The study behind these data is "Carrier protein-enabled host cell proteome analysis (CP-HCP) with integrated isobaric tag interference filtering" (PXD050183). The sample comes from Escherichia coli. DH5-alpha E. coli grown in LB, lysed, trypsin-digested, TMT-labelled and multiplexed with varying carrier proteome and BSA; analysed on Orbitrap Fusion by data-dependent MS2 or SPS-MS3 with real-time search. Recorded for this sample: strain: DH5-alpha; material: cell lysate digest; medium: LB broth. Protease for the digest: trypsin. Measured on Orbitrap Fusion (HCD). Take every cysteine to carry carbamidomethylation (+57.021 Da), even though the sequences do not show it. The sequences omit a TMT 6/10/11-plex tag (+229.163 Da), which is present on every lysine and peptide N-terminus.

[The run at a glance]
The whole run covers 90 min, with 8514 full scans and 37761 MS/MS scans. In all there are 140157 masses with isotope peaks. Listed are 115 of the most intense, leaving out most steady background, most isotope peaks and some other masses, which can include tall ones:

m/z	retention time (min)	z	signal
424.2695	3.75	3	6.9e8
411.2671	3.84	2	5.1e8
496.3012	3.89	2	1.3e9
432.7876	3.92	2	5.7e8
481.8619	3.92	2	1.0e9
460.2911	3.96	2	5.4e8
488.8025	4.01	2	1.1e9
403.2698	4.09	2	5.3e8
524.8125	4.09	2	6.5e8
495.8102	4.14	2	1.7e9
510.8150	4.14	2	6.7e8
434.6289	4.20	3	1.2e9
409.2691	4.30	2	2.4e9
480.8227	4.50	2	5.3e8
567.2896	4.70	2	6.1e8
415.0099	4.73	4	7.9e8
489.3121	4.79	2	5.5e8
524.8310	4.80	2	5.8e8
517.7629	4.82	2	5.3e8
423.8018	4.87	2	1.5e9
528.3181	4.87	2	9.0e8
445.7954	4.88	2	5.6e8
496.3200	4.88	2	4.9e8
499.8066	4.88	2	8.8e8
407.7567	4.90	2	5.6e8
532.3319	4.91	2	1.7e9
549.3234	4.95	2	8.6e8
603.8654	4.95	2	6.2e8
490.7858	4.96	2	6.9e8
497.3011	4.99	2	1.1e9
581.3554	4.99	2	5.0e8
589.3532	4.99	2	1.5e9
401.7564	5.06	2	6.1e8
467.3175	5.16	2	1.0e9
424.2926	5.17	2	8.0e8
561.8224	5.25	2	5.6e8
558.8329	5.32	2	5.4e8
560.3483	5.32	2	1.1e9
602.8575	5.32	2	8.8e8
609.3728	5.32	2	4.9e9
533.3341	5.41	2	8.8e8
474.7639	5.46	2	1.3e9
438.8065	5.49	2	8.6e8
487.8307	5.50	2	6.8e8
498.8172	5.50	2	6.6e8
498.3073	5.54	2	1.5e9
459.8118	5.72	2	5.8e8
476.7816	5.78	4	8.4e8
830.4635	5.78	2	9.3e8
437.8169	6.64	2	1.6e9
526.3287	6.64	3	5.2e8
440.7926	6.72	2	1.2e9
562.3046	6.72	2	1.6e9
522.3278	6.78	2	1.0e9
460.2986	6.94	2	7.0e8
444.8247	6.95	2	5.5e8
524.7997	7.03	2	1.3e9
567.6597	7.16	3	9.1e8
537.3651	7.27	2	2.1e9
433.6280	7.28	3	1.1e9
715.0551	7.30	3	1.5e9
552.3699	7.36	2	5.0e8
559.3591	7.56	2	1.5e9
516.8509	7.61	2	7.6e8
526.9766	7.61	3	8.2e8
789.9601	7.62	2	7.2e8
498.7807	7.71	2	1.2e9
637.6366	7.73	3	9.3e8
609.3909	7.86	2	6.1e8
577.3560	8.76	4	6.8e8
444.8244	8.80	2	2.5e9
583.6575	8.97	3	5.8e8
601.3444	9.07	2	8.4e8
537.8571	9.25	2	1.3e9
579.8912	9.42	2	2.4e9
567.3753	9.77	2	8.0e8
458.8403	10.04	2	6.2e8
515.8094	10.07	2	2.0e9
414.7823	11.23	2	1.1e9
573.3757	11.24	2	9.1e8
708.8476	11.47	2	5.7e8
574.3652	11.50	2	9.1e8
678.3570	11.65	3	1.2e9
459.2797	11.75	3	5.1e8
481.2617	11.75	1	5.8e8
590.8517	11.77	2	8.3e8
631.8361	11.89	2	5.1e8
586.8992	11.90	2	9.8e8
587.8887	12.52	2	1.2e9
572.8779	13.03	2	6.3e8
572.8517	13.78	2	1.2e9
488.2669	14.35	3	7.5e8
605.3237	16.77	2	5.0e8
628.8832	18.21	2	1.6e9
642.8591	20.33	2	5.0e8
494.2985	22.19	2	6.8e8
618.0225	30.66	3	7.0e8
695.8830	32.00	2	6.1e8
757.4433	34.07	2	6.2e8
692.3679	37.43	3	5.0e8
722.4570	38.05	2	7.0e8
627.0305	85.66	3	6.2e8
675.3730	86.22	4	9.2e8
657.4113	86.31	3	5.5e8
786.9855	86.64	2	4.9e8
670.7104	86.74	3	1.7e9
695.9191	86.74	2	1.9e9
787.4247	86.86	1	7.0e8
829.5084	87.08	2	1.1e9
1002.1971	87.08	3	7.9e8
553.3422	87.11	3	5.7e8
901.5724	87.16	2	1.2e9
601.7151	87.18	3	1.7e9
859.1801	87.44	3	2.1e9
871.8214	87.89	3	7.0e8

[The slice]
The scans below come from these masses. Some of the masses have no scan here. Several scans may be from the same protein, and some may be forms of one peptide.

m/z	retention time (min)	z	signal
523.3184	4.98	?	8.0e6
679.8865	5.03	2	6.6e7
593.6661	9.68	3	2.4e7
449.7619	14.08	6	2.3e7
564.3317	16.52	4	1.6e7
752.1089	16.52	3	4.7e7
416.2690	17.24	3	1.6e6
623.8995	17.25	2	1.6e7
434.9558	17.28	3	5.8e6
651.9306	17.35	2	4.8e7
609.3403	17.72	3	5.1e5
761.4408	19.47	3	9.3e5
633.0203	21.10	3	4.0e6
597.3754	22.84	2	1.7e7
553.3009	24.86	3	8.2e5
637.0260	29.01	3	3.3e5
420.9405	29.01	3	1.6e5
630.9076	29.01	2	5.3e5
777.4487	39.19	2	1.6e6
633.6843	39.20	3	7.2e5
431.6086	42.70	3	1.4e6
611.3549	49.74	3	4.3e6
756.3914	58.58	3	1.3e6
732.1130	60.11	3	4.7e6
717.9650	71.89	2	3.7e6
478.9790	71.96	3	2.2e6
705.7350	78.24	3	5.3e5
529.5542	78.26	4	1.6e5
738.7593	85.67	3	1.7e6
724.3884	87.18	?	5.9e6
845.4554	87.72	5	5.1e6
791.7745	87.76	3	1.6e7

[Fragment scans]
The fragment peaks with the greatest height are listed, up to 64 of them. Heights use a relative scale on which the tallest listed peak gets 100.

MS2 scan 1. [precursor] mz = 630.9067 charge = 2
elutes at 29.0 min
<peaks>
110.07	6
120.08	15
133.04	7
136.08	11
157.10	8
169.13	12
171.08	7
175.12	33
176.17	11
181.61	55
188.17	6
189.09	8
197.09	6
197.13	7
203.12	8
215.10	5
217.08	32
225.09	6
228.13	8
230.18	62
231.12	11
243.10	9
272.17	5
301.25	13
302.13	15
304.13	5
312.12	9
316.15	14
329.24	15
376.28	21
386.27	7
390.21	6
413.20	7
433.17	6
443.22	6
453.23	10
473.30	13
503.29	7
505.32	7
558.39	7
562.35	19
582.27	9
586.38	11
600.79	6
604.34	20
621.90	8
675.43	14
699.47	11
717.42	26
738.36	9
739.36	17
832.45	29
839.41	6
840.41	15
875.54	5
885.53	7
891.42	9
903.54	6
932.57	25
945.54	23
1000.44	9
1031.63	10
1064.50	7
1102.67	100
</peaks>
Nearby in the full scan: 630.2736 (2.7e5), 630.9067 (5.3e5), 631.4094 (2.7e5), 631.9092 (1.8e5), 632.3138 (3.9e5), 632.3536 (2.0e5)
Fragment assignments:
301.25: a1
329.24: b1
376.28: y1
386.27: b2
473.30: b3
505.32: y2
558.39: a4
562.35: y3
586.38: b4
621.90: parent-H2O 2+
675.43: y4
699.47: b5
875.54: y6
885.53: b7
932.57: y7
Plausible peptides:
#1 VGSLLGEK (0.99)

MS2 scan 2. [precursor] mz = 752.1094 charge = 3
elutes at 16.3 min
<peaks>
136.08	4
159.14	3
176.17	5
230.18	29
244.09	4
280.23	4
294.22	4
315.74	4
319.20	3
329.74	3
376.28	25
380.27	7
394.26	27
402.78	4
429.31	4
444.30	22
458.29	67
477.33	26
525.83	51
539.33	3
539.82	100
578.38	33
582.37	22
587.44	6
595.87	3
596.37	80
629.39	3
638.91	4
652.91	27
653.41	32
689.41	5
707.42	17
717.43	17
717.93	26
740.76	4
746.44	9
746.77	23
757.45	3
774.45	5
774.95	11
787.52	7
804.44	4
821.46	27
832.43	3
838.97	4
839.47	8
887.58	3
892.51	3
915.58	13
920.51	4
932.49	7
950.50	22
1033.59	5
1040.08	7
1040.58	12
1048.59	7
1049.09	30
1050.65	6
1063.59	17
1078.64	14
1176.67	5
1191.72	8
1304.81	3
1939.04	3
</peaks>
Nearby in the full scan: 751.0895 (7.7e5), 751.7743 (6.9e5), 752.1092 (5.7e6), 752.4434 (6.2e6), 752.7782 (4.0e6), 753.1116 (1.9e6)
Fragment assignments:
136.08: imm. Y
294.22: b1 2+
329.74: b2 2+
376.28: y1
394.26: b3 2+
458.29: b4 2+
477.33: y2
539.82: b5 2+
578.38: y3
587.44: b1
596.37: b6 2+
652.91: b7 2+
653.41: b7 2+ 13C
689.41: y4-H2O
707.42: y4
717.43: b8 2+
717.93: b8 2+ 13C
746.44: parent-NH3 3+
746.77: parent-NH3 3+ 13C
774.45: b9 2+
787.52: b3
804.44: y5-NH3
821.46: y5
838.97: b10 2+
887.58: a4
915.58: b4
932.49: y6-H2O
950.50: y6
1050.65: a5
1063.59: y7
1078.64: b5
1176.67: y8
1191.72: b6
1304.81: b7
Plausible peptides:
#1 KAEQYLLENETTK (0.99)

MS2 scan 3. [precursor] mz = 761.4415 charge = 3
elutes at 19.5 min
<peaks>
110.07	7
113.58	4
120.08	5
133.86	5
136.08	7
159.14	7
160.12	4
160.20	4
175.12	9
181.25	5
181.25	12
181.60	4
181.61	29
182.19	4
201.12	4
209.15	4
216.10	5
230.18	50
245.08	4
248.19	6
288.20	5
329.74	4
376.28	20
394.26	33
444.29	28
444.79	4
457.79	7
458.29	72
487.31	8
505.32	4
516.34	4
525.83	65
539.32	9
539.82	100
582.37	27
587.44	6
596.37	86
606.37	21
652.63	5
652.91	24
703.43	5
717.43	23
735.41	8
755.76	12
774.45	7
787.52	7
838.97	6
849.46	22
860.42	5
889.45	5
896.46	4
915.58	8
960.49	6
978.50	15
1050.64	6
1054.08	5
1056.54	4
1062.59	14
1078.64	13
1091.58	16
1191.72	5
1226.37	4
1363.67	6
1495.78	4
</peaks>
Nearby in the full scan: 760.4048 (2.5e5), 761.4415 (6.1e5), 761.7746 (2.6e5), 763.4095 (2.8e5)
Against scan 2, this peptide measures about 28.00 Da heavier. Recurring here: scan 2's b5 2+, b6, b6 2+, b7 2+, b8 2+, b9 2+, b10 2+ and y1. Shifted by that mass: scan 2's y2 to 505.32, y3 to 606.37, y4 to 735.41, y5 to 849.46, y6 to 978.50.
Fragment assignments:
136.08: imm. Y
329.74: b2 2+
376.28: y1
394.26: b3 2+
458.29: b4 2+
487.31: y2-H2O
505.32: y2
539.82: b5 2+
587.44: b1
596.37: b6 2+
606.37: y3
652.91: b7 2+
717.43: b8 2+
735.41: y4
755.76: parent-NH3 3+
774.45: b9 2+
787.52: b3
838.97: b10 2+
849.46: y5
915.58: b4
960.49: y6-H2O
978.50: y6
1050.64: a5
1078.64: b5
1091.58: y7
1191.72: b6
1495.78: y10
Plausible peptides:
#1 KAEQYLLENETT[Formyl]K (0.90)

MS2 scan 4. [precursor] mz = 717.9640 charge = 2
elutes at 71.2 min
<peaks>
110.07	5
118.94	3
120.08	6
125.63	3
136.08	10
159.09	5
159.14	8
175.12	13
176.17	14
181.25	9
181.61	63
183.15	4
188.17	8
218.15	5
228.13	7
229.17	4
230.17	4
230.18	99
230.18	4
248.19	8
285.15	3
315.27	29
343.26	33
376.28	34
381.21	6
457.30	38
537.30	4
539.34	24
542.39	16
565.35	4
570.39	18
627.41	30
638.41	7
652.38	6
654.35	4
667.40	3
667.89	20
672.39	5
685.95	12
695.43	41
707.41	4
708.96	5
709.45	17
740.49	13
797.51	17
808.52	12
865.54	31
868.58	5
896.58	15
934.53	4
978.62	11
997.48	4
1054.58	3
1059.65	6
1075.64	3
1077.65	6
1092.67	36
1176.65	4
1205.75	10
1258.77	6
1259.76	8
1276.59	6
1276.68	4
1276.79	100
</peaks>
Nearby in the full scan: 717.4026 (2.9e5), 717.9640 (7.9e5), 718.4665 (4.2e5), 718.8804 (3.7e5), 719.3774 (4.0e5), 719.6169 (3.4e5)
Fragment assignments:
136.08: imm. Y
228.13: int(NL)
315.27: a1
343.26: b1
376.28: y1
457.30: b2
539.34: y2
542.39: a3
570.39: b3
627.41: b4
638.41: y3
695.43: y4
708.96: parent-H2O 2+
709.45: parent-NH3 2+
740.49: b5
797.51: b6
808.52: y5
865.54: y6
868.58: a7
896.58: b7
978.62: y7
1059.65: b8
1075.64: y8-NH3
1092.67: y8
Plausible peptides:
#1 INLGIGVYK (0.99)

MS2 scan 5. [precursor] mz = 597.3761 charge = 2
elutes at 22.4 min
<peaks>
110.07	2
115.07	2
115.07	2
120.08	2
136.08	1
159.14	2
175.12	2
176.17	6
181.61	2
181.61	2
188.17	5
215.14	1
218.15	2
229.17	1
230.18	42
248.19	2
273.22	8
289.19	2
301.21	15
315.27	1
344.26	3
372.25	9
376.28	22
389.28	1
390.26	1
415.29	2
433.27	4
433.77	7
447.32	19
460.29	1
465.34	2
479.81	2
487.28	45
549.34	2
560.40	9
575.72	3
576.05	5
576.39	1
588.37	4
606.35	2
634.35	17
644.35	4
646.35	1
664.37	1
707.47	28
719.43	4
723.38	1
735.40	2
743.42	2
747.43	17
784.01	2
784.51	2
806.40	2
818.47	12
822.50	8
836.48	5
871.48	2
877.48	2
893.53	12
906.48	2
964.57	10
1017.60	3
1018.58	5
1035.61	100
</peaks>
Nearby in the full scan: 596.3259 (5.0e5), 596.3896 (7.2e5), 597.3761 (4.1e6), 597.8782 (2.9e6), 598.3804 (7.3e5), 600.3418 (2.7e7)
Fragment assignments:
120.08: imm. F
273.22: a1
301.21: b1
344.26: a2
372.25: b2
376.28: y1
447.32: y2
487.28: b3
560.40: y3
588.37: parent-H2O 2+
606.35: a4
634.35: b4
707.47: y4
719.43: a5
747.43: b5
818.47: b6
822.50: y5
893.53: y6
Plausible peptides:
#1 AADFLAK (0.99)

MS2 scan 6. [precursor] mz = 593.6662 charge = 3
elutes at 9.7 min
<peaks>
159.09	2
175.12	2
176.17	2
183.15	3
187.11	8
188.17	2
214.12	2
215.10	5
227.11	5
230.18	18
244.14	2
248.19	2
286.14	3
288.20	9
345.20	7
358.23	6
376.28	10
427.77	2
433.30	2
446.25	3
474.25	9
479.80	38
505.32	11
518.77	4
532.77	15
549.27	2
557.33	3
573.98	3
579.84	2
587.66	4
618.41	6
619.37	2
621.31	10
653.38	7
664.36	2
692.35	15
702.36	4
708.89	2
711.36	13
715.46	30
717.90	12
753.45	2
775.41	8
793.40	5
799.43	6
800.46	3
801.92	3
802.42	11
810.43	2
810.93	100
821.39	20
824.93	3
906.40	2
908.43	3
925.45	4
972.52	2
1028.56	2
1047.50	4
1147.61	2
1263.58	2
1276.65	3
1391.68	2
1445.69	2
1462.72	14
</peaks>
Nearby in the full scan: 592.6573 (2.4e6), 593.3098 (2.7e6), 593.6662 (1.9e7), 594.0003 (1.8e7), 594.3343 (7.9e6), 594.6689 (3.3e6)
Fragment assignments:
244.14: int(SR)
345.20: b1
358.23: y4 2+
376.28: y1
427.77: y5-NH3 2+
446.25: a2
474.25: b2
479.80: y6 2+
505.32: y2
532.77: b7 2+
579.84: y8 2+
587.66: parent-H2O 3+
618.41: y3
621.31: b3
653.38: y9 2+
664.36: a4
692.35: b4
702.36: b10 2+
708.89: y10-H2O 2+
715.46: y4
717.90: y10 2+
793.40: a5
821.39: b5
908.43: b6
1047.50: b7-NH3
Plausible peptides:
#1 DEFAESRPLEK (0.99)

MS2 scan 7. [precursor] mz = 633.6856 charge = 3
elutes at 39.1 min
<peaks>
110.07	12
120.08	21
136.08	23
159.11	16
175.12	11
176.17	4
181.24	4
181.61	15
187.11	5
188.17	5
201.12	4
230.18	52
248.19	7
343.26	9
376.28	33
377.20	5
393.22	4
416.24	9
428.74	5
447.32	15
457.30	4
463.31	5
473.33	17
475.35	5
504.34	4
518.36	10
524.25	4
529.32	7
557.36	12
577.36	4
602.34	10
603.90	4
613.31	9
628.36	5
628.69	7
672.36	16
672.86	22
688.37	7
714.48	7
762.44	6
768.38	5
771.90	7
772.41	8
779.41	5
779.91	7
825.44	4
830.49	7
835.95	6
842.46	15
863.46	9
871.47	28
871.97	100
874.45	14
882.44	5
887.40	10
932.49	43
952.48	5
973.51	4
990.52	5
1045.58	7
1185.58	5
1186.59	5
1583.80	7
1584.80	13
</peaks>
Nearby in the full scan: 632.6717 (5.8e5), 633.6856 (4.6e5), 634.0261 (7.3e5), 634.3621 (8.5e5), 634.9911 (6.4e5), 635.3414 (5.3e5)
Fragment assignments:
120.08: imm. F
136.08: imm. Y
376.28: y1
416.24: b2
447.32: y2
518.36: y3
529.32: b3
842.46: b6
Plausible peptides:
#1 ADLPESFYTQAAK (0.80)

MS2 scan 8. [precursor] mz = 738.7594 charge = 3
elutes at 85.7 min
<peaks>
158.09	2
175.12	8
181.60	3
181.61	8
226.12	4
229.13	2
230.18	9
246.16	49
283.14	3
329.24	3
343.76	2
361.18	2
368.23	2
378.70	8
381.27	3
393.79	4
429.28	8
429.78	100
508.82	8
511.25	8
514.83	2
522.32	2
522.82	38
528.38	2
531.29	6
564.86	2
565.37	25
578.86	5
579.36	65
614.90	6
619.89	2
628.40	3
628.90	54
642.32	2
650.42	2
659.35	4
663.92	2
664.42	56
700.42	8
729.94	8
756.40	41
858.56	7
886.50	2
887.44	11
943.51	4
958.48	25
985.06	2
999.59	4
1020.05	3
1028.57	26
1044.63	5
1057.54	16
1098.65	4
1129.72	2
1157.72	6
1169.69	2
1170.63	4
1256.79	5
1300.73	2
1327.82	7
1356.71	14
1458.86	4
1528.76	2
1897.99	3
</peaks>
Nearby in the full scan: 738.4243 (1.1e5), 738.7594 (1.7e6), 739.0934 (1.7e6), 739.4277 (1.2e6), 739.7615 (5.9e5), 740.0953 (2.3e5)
Fragment assignments:
158.09: y1-NH3
175.12: y1
226.12: int(PQ)
229.13: y2-NH3
246.16: y2
283.14: int(PQG)
329.24: b1
343.76: b2 2+
361.18: y3
378.70: y7 2+
429.78: b4 2+
511.25: int(PQGLD)
522.82: b5 2+
531.29: y5
579.36: b6 2+
619.89: b7-H2O 2+
628.90: b7 2+
642.32: y6-NH3
659.35: y6
664.42: b8 2+
729.94: b9 2+
756.40: y7
858.56: b4
887.44: y8
943.51: y15 2+
958.48: y9
985.06: b14 2+
1044.63: b5
1057.54: y10
1129.72: a6
1157.72: b6
1170.63: y11
1256.79: b7
1327.82: b8
1356.71: y12
1458.86: b9
1528.76: y14
Plausible peptides:
#1 VKGDWLVAMPQGLDAR (0.99)

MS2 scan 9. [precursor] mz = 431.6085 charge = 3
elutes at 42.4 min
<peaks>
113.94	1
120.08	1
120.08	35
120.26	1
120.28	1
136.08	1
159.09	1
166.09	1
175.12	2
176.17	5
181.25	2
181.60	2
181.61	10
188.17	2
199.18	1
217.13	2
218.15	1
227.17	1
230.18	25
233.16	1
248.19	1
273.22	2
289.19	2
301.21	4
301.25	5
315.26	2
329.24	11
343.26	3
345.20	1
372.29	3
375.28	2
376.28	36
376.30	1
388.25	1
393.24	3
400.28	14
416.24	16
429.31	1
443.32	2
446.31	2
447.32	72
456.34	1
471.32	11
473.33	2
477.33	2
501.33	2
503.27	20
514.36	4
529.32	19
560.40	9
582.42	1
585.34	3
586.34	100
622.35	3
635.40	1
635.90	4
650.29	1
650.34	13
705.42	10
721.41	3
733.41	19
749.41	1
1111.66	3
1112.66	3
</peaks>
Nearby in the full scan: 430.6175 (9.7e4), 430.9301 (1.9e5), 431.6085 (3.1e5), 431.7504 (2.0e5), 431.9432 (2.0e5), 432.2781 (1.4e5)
Compared with scan 5, this peptide measures about 99.07 Da heavier. Shared peaks include scan 5's y1, y2 and y3. Shifted by that mass: that scan's b1 to 400.28 (b2 here), b2 to 471.32 (b3 here), b3 to 586.34 (b4 here), b4 to 733.41 (b5 here).
Fragment assignments:
120.08: imm. F
301.25: a1
329.24: b1
372.29: a2
376.28: y1
400.28: b2
429.31: y2-H2O
443.32: a3
447.32: y2
471.32: b3
560.40: y3
586.34: b4
705.42: a5
733.41: b5
Plausible peptides:
#1 VAADFLAK (0.99)

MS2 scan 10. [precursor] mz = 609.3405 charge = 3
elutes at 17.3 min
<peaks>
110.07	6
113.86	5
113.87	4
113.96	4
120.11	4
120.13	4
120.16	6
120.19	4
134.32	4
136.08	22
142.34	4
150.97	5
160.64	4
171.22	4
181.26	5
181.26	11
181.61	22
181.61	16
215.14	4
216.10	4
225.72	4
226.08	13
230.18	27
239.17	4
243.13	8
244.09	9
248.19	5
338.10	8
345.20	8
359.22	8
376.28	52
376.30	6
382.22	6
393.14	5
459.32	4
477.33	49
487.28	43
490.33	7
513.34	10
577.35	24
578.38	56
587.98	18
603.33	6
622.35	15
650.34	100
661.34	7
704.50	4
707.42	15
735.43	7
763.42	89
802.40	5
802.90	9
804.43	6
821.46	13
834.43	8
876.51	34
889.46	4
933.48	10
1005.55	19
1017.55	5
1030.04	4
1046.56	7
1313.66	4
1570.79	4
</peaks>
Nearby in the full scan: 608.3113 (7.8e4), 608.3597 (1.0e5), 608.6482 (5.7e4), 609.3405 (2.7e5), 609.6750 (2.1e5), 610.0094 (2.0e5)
Against scan 2, this peptide measures about 428.31 Da lighter. The peaks in common include scan 2's y1, y2, y3, y4 and y5. Moved by the same mass: scan 2's b3 to 359.22 (b1 here), b4 to 487.28 (b2 here), b5 to 650.34 (b3 here), b6 to 763.42 (b4 here), b7 to 876.51 (b5 here).
Fragment assignments:
136.08: imm. Y
239.17: y2 2+
244.09: int(EN)
345.20: y4-H2O 2+
359.22: b1
376.28: y1
459.32: y2-H2O
477.33: y2
487.28: b2
578.38: y3
603.33: parent-H2O 3+
622.35: a3
650.34: b3
707.42: y4
735.43: a4
763.42: b4
804.43: y5-NH3
821.46: y5
876.51: b5
933.48: y6-NH3
1005.55: b6
1046.56: y7-NH3
Plausible peptides:
#1 EQYLLENETTK (0.99)

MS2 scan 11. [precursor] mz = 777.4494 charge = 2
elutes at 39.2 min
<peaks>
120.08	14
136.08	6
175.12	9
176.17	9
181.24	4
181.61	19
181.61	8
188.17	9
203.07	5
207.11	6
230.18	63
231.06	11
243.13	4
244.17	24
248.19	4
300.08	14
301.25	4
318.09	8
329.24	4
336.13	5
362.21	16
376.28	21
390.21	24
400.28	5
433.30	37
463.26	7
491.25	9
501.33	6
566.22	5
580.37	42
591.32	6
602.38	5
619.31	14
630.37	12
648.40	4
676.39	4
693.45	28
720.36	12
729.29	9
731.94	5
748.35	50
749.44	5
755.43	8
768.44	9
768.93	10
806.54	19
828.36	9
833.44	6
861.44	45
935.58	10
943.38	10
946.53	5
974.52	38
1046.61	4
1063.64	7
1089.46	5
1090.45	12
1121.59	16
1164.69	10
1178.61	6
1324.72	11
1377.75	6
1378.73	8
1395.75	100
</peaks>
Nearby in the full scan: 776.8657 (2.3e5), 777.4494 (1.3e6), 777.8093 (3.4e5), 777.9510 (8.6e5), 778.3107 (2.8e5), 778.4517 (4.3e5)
Fragment assignments:
120.08: imm. F
243.13: int(EL)
362.21: a1
376.28: y1
390.21: b1
433.30: y2
463.26: a2
491.25: b2
580.37: y3
591.32: a3
619.31: b3
693.45: y4
720.36: a4
748.35: b4
768.44: parent-H2O 2+
768.93: parent-NH3 2+
806.54: y5
833.44: a5
861.44: b5
935.58: y6
946.53: a6
974.52: b6
1046.61: y7-NH3
1063.64: y7
1121.59: b7
1164.69: y8
1178.61: b8
Plausible peptides:
#1 CTQELLFGK (0.99)

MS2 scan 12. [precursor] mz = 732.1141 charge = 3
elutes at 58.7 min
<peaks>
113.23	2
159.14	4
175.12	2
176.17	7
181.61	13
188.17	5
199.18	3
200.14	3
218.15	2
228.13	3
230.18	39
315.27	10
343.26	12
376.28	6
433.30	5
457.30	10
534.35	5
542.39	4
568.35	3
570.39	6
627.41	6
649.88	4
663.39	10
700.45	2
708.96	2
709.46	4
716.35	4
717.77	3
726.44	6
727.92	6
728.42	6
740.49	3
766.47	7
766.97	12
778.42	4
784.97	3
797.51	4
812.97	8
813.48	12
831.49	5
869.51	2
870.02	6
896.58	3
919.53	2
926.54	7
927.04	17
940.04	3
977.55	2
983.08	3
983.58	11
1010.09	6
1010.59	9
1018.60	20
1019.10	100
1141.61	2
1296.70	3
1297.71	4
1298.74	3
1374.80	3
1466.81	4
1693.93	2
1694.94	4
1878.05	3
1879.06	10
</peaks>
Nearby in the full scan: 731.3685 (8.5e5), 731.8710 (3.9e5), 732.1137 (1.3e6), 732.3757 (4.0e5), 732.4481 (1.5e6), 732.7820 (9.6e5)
Against scan 4, this peptide measures about 759.41 Da heavier. Recurring here: scan 4's b1, b2, b3, b4, b5, b6, b7 and y1. Moved by the same mass: that scan's y2 to 1298.74 (y7 here).
Fragment assignments:
228.13: int(GIG)
315.27: a1
343.26: b1
376.28: y1
433.30: y2
457.30: b2
534.35: y3
542.39: a3
568.35: y6 2+
570.39: b3
627.41: b4
649.88: y7 2+
663.39: y4
700.45: b9-NH3 2+
708.96: b9 2+
709.46: b9 2+ 13C
726.44: parent-NH3 3+
727.92: y9 2+
728.42: y9 2+ 13C
740.49: b5
766.47: b10 2+
766.97: b10 2+ 13C
778.42: y5
797.51: b6
812.97: y11 2+
813.48: y11 2+ 13C
869.51: y12 2+
896.58: b7
926.54: y13 2+
1298.74: y7
Plausible peptides:
#1 INLGIGVYKDETGK (0.99)

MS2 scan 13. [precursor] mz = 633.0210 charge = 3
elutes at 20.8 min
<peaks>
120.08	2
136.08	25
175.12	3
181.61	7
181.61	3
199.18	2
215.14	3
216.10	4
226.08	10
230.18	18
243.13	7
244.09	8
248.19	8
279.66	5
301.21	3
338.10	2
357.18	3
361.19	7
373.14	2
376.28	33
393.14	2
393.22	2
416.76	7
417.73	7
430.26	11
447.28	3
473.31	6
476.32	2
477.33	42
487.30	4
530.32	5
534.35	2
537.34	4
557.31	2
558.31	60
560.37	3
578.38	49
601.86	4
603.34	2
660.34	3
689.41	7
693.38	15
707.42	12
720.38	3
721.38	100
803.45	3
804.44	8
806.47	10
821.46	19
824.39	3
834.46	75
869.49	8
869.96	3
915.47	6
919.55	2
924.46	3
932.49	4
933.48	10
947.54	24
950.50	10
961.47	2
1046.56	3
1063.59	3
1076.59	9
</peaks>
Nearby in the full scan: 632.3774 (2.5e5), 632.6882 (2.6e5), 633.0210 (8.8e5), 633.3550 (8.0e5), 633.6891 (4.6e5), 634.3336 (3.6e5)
Compared with scan 10, this peptide measures about 71.04 Da heavier. Recurring here: that scan's y1, y2, y3, y4 and y5. Moved by the same mass: scan 10's b1 to 430.26 (b2 here), b2 to 558.31 (b3 here), b3 to 721.38 (b4 here), b4 to 834.46 (b5 here), b5 to 947.54 (b6 here).
Fragment assignments:
136.08: imm. Y
215.14: int(LE-CO)
216.10: int(EN-CO)
226.08: int(EN-H2O)
243.13: int(LE)
244.09: int(EN)
301.21: b1
357.18: int(LEN)
373.14: int(ENE)
376.28: y1
430.26: b2
477.33: y2
530.32: a3
558.31: b3
560.37: y3-H2O
578.38: y3
689.41: y4-H2O
693.38: a4
707.42: y4
721.38: b4
803.45: y5-H2O
804.44: y5-NH3
806.47: a5
821.46: y5
834.46: b5
919.55: a6
932.49: y6-H2O
933.48: y6-NH3
947.54: b6
950.50: y6
1046.56: y7-NH3
1063.59: y7
1076.59: b7
Plausible peptides:
#1 AEQYLLENETTK (0.99)

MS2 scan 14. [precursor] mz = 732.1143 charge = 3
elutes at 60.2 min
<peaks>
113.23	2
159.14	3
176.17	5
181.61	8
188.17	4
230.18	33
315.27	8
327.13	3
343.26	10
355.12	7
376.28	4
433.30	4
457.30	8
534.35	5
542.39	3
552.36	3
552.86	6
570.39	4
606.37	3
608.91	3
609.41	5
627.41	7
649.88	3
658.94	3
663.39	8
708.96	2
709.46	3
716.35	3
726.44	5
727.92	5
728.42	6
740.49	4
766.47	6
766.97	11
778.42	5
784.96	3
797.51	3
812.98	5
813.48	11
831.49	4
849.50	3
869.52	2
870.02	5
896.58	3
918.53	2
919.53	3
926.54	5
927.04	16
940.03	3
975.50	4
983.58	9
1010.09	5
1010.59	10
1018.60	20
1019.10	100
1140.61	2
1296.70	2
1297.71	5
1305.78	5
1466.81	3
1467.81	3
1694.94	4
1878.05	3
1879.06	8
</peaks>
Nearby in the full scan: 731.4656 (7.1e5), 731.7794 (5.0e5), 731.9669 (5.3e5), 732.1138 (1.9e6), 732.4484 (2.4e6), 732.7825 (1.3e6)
Same precursor as scan 12, but 2 min later. The peaks in common include scan 12's y3, y4, y5, y7 2+, y9 2+, y11 2+, y12 2+ and y13 2+.
Fragment assignments:
315.27: a1
343.26: b1
376.28: y1
433.30: y2
457.30: b2
534.35: y3
542.39: a3
570.39: b3
627.41: b4
649.88: y7 2+
663.39: y4
708.96: b9 2+
709.46: b9 2+ 13C
726.44: parent-NH3 3+
727.92: y9 2+
728.42: y9 2+ 13C
740.49: b5
766.47: b10 2+
778.42: y5
797.51: b6
812.98: y11 2+
869.52: y12 2+
896.58: b7
926.54: y13 2+
Plausible peptides:
#1 INLGIGVYKDETGK (0.99)

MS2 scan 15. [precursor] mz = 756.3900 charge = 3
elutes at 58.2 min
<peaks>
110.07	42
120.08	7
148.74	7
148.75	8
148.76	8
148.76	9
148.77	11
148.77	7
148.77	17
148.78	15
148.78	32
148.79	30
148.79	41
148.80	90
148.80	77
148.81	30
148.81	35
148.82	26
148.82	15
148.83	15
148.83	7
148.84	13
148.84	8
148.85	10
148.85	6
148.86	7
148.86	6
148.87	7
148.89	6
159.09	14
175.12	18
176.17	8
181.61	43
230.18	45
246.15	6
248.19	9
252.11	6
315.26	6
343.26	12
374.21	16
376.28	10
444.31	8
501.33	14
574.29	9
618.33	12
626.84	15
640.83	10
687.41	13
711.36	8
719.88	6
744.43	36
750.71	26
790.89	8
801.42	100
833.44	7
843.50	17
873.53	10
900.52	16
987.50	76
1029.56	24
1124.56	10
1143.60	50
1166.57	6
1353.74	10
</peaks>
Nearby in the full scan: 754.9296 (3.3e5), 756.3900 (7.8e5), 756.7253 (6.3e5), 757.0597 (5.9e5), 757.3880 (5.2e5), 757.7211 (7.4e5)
Fragment assignments:
110.07: imm. H
159.09: imm. W
175.12: y1
246.15: y2
252.11: int(NH)
315.26: a1
343.26: b1
374.21: y3
444.31: b2
501.33: b3
574.29: y5
640.83: b10 2+
687.41: b4
744.43: b5
750.71: parent-NH3 3+
790.89: b13 2+
801.42: y8
843.50: b6
900.52: b7
987.50: y9
1029.56: b8
1124.56: y10
1143.60: b9
Plausible peptides:
#1 LTGWGVGENHWGGLAEQAR (0.99)

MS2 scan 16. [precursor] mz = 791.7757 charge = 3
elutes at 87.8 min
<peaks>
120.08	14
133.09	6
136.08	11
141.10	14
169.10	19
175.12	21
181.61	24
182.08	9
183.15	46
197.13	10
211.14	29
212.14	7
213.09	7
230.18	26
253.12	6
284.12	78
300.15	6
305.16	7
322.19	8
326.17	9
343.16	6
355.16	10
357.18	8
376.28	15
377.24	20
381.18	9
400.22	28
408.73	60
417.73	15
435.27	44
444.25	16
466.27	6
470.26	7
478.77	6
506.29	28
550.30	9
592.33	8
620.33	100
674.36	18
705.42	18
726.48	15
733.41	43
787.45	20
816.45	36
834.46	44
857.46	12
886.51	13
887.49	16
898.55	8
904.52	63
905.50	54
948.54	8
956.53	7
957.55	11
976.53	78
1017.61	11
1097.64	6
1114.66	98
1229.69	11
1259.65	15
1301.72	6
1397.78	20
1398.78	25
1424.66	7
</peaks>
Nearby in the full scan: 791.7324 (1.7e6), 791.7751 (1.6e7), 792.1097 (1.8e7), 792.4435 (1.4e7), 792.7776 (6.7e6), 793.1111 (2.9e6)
Fragment assignments:
120.08: imm. F
141.10: int(AP-CO)
169.10: int(AP)
175.12: y1
183.15: int(PI-CO)
211.14: int(PI)
213.09: int(DP)
284.12: int(PAD)
300.15: int(LAD)
305.16: y2-NH3
322.19: y2
326.17: int(DPI)
355.16: int(APAD)
357.18: int(ENI)
381.18: int(PADP)
400.22: int(NITA)
435.27: y3
444.25: y8-NH3 2+
506.29: b2
550.30: y4
592.33: a3
620.33: b3
733.41: b4
816.45: b5-H2O
834.46: b5
886.51: y8-H2O
904.52: y8
948.54: a7
976.53: b7
1017.61: y9
1097.64: y10-NH3
1114.66: y10
1229.69: y11
1259.65: b10
1397.78: y13
1398.78: y13 13C
Plausible peptides:
#1 FENITAAPADPILGLADLFR (0.99)

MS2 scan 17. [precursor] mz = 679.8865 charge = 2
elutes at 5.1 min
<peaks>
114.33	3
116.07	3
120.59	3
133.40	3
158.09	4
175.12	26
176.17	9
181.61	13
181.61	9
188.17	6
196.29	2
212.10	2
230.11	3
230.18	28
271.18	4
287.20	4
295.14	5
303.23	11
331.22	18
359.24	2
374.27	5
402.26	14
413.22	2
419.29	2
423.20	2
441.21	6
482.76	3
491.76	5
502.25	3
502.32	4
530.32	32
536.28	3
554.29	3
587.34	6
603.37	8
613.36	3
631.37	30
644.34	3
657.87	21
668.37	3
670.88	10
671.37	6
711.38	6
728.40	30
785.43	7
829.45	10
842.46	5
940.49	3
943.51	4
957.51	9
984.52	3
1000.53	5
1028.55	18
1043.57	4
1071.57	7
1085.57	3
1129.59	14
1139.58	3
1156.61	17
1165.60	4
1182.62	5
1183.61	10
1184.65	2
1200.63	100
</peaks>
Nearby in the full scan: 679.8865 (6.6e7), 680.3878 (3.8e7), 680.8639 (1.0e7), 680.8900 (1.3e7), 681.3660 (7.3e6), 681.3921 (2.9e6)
Fragment assignments:
158.09: y1-NH3
175.12: y1
212.10: int(PGG)
230.11: int(QT)
271.18: y2-NH3
303.23: a1
331.22: b1
359.24: y3
374.27: a2
402.26: b2
441.21: int(PGGTGA)
502.32: a3
530.32: b3
613.36: b4-H2O
631.37: b4
670.88: parent-H2O 2+
671.37: parent-NH3 2+
711.38: b5-NH3
728.40: b5
785.43: b6
829.45: y9
842.46: b7
940.49: y10-NH3
943.51: b8
957.51: y10
1000.53: b9
1028.55: y11
1043.57: a10
1071.57: b10
1184.65: b11
Plausible peptides:
#1 TAQTPGGTGALR (0.99)

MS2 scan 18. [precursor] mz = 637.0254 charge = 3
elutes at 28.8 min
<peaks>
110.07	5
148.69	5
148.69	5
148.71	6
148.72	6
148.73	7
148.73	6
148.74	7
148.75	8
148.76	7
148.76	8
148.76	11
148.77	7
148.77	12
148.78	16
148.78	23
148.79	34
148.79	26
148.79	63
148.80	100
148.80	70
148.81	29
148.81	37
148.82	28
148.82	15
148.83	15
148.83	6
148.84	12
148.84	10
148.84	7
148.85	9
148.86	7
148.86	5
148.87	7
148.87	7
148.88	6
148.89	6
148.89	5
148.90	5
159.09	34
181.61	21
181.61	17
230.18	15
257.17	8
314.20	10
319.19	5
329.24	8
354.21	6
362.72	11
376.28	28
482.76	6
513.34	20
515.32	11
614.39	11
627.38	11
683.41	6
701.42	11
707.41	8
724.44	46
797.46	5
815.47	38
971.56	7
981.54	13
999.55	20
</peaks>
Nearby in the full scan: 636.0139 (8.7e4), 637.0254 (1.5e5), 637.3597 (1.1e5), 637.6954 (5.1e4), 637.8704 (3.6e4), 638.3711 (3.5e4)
Fragment assignments:
110.07: imm. H
159.09: imm. W
257.17: y2 2+
314.20: y3 2+
329.24: b1
354.21: y4-NH3 2+
362.72: y4 2+
376.28: y1
513.34: y2
515.32: b2
614.39: b3
627.38: y3
683.41: b4-H2O
701.42: b4
707.41: y4-NH3
724.44: y4
797.46: b5-H2O
815.47: b5
971.56: a7
981.54: b7-H2O
999.55: b7
Plausible peptides:
#1 VWVSNPSWPNHK (0.99)

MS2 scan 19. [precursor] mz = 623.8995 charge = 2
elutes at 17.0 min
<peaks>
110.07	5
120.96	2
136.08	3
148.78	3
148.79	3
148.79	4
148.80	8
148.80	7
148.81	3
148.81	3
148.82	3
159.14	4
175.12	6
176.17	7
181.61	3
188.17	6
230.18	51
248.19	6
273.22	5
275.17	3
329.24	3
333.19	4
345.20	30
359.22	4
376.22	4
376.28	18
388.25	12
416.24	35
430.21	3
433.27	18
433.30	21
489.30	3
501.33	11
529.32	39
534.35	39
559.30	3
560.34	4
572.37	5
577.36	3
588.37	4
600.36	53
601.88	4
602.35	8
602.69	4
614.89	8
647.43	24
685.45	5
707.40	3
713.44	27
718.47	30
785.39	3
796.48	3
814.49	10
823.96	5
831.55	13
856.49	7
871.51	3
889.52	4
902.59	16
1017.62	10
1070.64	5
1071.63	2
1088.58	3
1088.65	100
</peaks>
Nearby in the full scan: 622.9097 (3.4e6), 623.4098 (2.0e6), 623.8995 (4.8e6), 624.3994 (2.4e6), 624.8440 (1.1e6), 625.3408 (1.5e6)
Fragment assignments:
345.20: b1
376.28: y1
388.25: a2
416.24: b2
433.30: y2
501.33: a3
529.32: b3
534.35: y3
572.37: a4
600.36: b4
614.89: parent-H2O 2+
647.43: y4
685.45: a5
713.44: b5
718.47: y5
796.48: b6-H2O
814.49: b6
831.55: y6
871.51: b7
902.59: y7
Plausible peptides:
#1 DALAITGK (0.99)

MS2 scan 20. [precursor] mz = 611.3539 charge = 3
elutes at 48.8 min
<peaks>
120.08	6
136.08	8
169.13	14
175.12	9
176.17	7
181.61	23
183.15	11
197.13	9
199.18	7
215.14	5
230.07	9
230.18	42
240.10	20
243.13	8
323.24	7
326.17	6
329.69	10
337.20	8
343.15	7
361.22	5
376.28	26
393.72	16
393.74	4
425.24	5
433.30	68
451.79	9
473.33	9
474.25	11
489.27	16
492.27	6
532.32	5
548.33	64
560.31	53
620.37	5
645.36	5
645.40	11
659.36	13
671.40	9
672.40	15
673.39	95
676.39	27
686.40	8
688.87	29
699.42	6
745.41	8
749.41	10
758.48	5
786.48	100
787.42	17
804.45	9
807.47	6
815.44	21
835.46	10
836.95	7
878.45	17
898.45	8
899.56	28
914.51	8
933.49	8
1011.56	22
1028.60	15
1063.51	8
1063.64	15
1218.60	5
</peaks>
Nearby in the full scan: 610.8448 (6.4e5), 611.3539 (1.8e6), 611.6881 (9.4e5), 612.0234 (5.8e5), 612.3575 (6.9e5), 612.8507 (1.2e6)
Fragment assignments:
215.14: int(LE-CO)
243.13: int(LE)
329.69: y4-H2O 2+
361.22: b1
376.28: y1
393.72: y5-H2O 2+
433.30: y2
489.27: b2
532.32: a3
548.33: y3
560.31: b3
645.40: a4
659.36: y4-NH3
672.40: y10 2+
673.39: b4
676.39: y4
758.48: a5
786.48: b5
787.42: y5-NH3
804.45: y5
899.56: b6
933.49: y6
1011.56: b7-NH3
1028.60: b7
Plausible peptides:
#1 MQALLLEQQDGK (0.99)

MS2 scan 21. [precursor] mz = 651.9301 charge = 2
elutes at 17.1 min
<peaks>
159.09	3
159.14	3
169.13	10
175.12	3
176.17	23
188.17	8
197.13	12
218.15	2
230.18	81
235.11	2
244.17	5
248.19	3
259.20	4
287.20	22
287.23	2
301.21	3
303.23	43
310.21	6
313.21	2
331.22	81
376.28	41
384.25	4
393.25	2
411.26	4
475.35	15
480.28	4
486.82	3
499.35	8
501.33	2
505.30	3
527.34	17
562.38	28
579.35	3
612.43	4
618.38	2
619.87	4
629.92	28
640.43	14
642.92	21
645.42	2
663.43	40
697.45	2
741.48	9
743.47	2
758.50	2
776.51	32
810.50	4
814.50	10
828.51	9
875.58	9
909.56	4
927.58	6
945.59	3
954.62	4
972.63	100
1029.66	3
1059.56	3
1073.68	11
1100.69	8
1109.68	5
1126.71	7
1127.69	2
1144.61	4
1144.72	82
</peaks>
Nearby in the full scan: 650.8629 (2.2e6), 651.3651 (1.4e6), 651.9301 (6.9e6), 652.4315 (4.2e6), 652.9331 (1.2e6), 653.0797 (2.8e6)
Fragment assignments:
169.13: int(PV-CO)
197.13: int(PV)
303.23: a1
310.21: int(PVL)
331.22: b1
376.28: y1
475.35: y2
486.82: y7 2+
499.35: a3
527.34: b3
562.38: y3
612.43: a4
640.43: b4
642.92: parent-H2O 2+
645.42: y4-H2O
663.43: y4
741.48: b5
758.50: y5-H2O
776.51: y5
810.50: b6-H2O
828.51: b6
875.58: y6
909.56: b7-H2O
927.58: b7
954.62: y7-H2O
972.63: y7
Plausible peptides:
#1 TPVLTSVK (0.99)

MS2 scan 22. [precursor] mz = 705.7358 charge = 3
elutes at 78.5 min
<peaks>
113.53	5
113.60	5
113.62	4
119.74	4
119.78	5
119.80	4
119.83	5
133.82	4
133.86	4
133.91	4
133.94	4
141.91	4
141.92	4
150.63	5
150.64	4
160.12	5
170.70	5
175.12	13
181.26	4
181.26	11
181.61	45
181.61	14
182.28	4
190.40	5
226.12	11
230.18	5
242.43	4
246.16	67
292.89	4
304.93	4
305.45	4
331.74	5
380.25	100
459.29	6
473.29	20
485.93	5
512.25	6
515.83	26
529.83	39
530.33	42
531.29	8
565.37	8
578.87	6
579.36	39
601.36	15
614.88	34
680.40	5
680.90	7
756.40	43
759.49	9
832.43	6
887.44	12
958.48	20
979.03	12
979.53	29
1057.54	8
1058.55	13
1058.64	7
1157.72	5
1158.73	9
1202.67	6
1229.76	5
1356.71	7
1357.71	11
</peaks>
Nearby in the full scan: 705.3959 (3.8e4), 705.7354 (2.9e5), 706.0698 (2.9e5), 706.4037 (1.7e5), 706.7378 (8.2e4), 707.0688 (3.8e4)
Compared with scan 8, the neutral mass is about 99.07 Da lighter. Shared peaks include that scan's y1, y2, y5, y7, y8, y9, y10 and y12. Shifted by that mass, divided by the ion's charge: that scan's b4 to 759.49 (b3 here), b4 2+ to 380.25 (b3 2+ here), b5 2+ to 473.29 (b4 2+ here), b6 to 1058.64 (b5 here), b6 2+ to 529.83 (b5 2+ here).
Fragment assignments:
175.12: y1
226.12: int(PQ)
246.16: y2
380.25: b3 2+
473.29: b4 2+
529.83: b5 2+
530.33: b5 2+ 13C
531.29: y5
579.36: b6 2+
614.88: b7 2+
680.40: b8 2+
680.90: b8 2+ 13C
756.40: y7
759.49: b3
887.44: y8
958.48: y9
1057.54: y10
1058.64: b5
1157.72: b6
1356.71: y12
1357.71: y12 13C
Plausible peptides:
#1 KGDWLVAMPQGLDAR (0.99)

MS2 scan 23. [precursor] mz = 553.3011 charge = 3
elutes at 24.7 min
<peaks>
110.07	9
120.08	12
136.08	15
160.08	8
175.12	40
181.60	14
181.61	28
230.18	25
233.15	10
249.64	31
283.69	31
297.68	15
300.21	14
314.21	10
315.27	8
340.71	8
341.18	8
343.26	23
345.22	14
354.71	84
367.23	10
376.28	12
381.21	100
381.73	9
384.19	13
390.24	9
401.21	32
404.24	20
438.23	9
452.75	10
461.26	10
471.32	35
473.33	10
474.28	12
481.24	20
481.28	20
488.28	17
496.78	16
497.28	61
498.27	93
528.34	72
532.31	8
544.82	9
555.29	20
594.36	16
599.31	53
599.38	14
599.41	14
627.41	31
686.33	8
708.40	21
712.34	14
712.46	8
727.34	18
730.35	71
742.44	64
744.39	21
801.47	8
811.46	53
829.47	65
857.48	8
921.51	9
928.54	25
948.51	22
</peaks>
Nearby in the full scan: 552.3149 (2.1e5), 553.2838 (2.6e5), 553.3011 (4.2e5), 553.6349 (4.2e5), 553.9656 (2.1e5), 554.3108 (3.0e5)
Fragment assignments:
175.12: y1
249.64: y4 2+
315.27: a1
343.26: b1
384.19: y3-NH3
401.21: y3
471.32: b2
481.24: y4-NH3
498.27: y4
528.34: b3
599.31: y5
599.41: a4
627.41: b4
712.34: y6-H2O
730.35: y6
742.44: b5
801.47: a6
811.46: b6-H2O
829.47: b6
928.54: b7
Plausible peptides:
#1 LQGVDSVMTPPER (0.99)

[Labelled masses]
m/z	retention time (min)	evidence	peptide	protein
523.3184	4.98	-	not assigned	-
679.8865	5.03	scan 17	TAQTPGGTGALR	aspC
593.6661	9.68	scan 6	DEFAESRPLEK	acuI
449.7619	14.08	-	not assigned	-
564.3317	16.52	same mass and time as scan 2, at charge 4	KAEQYLLENETTK	aspC
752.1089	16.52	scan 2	KAEQYLLENETTK	aspC
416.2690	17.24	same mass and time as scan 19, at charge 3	DALAITGK	acuI
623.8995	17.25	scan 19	DALAITGK	acuI
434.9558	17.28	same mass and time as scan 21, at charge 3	TPVLTSVK	aspC
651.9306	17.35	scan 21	TPVLTSVK	aspC
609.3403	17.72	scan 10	EQYLLENETTK	aspC
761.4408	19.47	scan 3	KAEQYLLENETT[Formyl]K	aspC
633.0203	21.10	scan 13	AEQYLLENETTK	aspC
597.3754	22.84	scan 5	AADFLAK	aspC
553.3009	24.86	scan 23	LQGVDSVMTPPER	acuI
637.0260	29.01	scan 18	VWVSNPSWPNHK	aspC
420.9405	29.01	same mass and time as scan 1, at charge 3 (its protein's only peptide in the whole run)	VGSLLGEK	ybaL (rests on one peptide)
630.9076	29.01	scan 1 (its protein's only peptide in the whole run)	VGSLLGEK	ybaL (rests on one peptide)
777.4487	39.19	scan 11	CTQELLFGK	aspC
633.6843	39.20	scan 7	ADLPESFYTQAAK (uncertain)	acuI, if the peptide is right
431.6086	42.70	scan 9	VAADFLAK	aspC
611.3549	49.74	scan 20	MQALLLEQQDGK	acuI
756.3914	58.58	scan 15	LTGWGVGENHWGGLAEQAR	acuI
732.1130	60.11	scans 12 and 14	INLGIGVYKDETGK	aspC
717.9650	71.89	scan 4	INLGIGVYK	aspC
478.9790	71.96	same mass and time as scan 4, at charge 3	INLGIGVYK	aspC
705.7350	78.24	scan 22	KGDWLVAMPQGLDAR	acuI
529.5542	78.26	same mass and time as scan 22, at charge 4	KGDWLVAMPQGLDAR	acuI
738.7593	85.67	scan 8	VKGDWLVAMPQGLDAR	acuI
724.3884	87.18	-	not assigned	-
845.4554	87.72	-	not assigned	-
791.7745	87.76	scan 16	FENITAAPADPILGLADLFR	aspC

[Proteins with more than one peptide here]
- Scans 2, 3, 4, 5, 9, 10, 11, 12, 13, 14, 16, 17, 18 and 21: 12 peptides of Aspartate aminotransferase (aspC, P00509). These scans cover residues 2-21, 29-63, 77-85, 97-116 and 123-134 of its 396 residues.
- Scans 6, 8, 15, 19, 20, 22 and 23: 7 peptides of Probable acrylyl-CoA reductase AcuI (acuI, P26646). These scans cover residues 1-12, 43-50, 85-119, 199-209 and 262-274 of its 324 residues. Scan 7 may belong here too.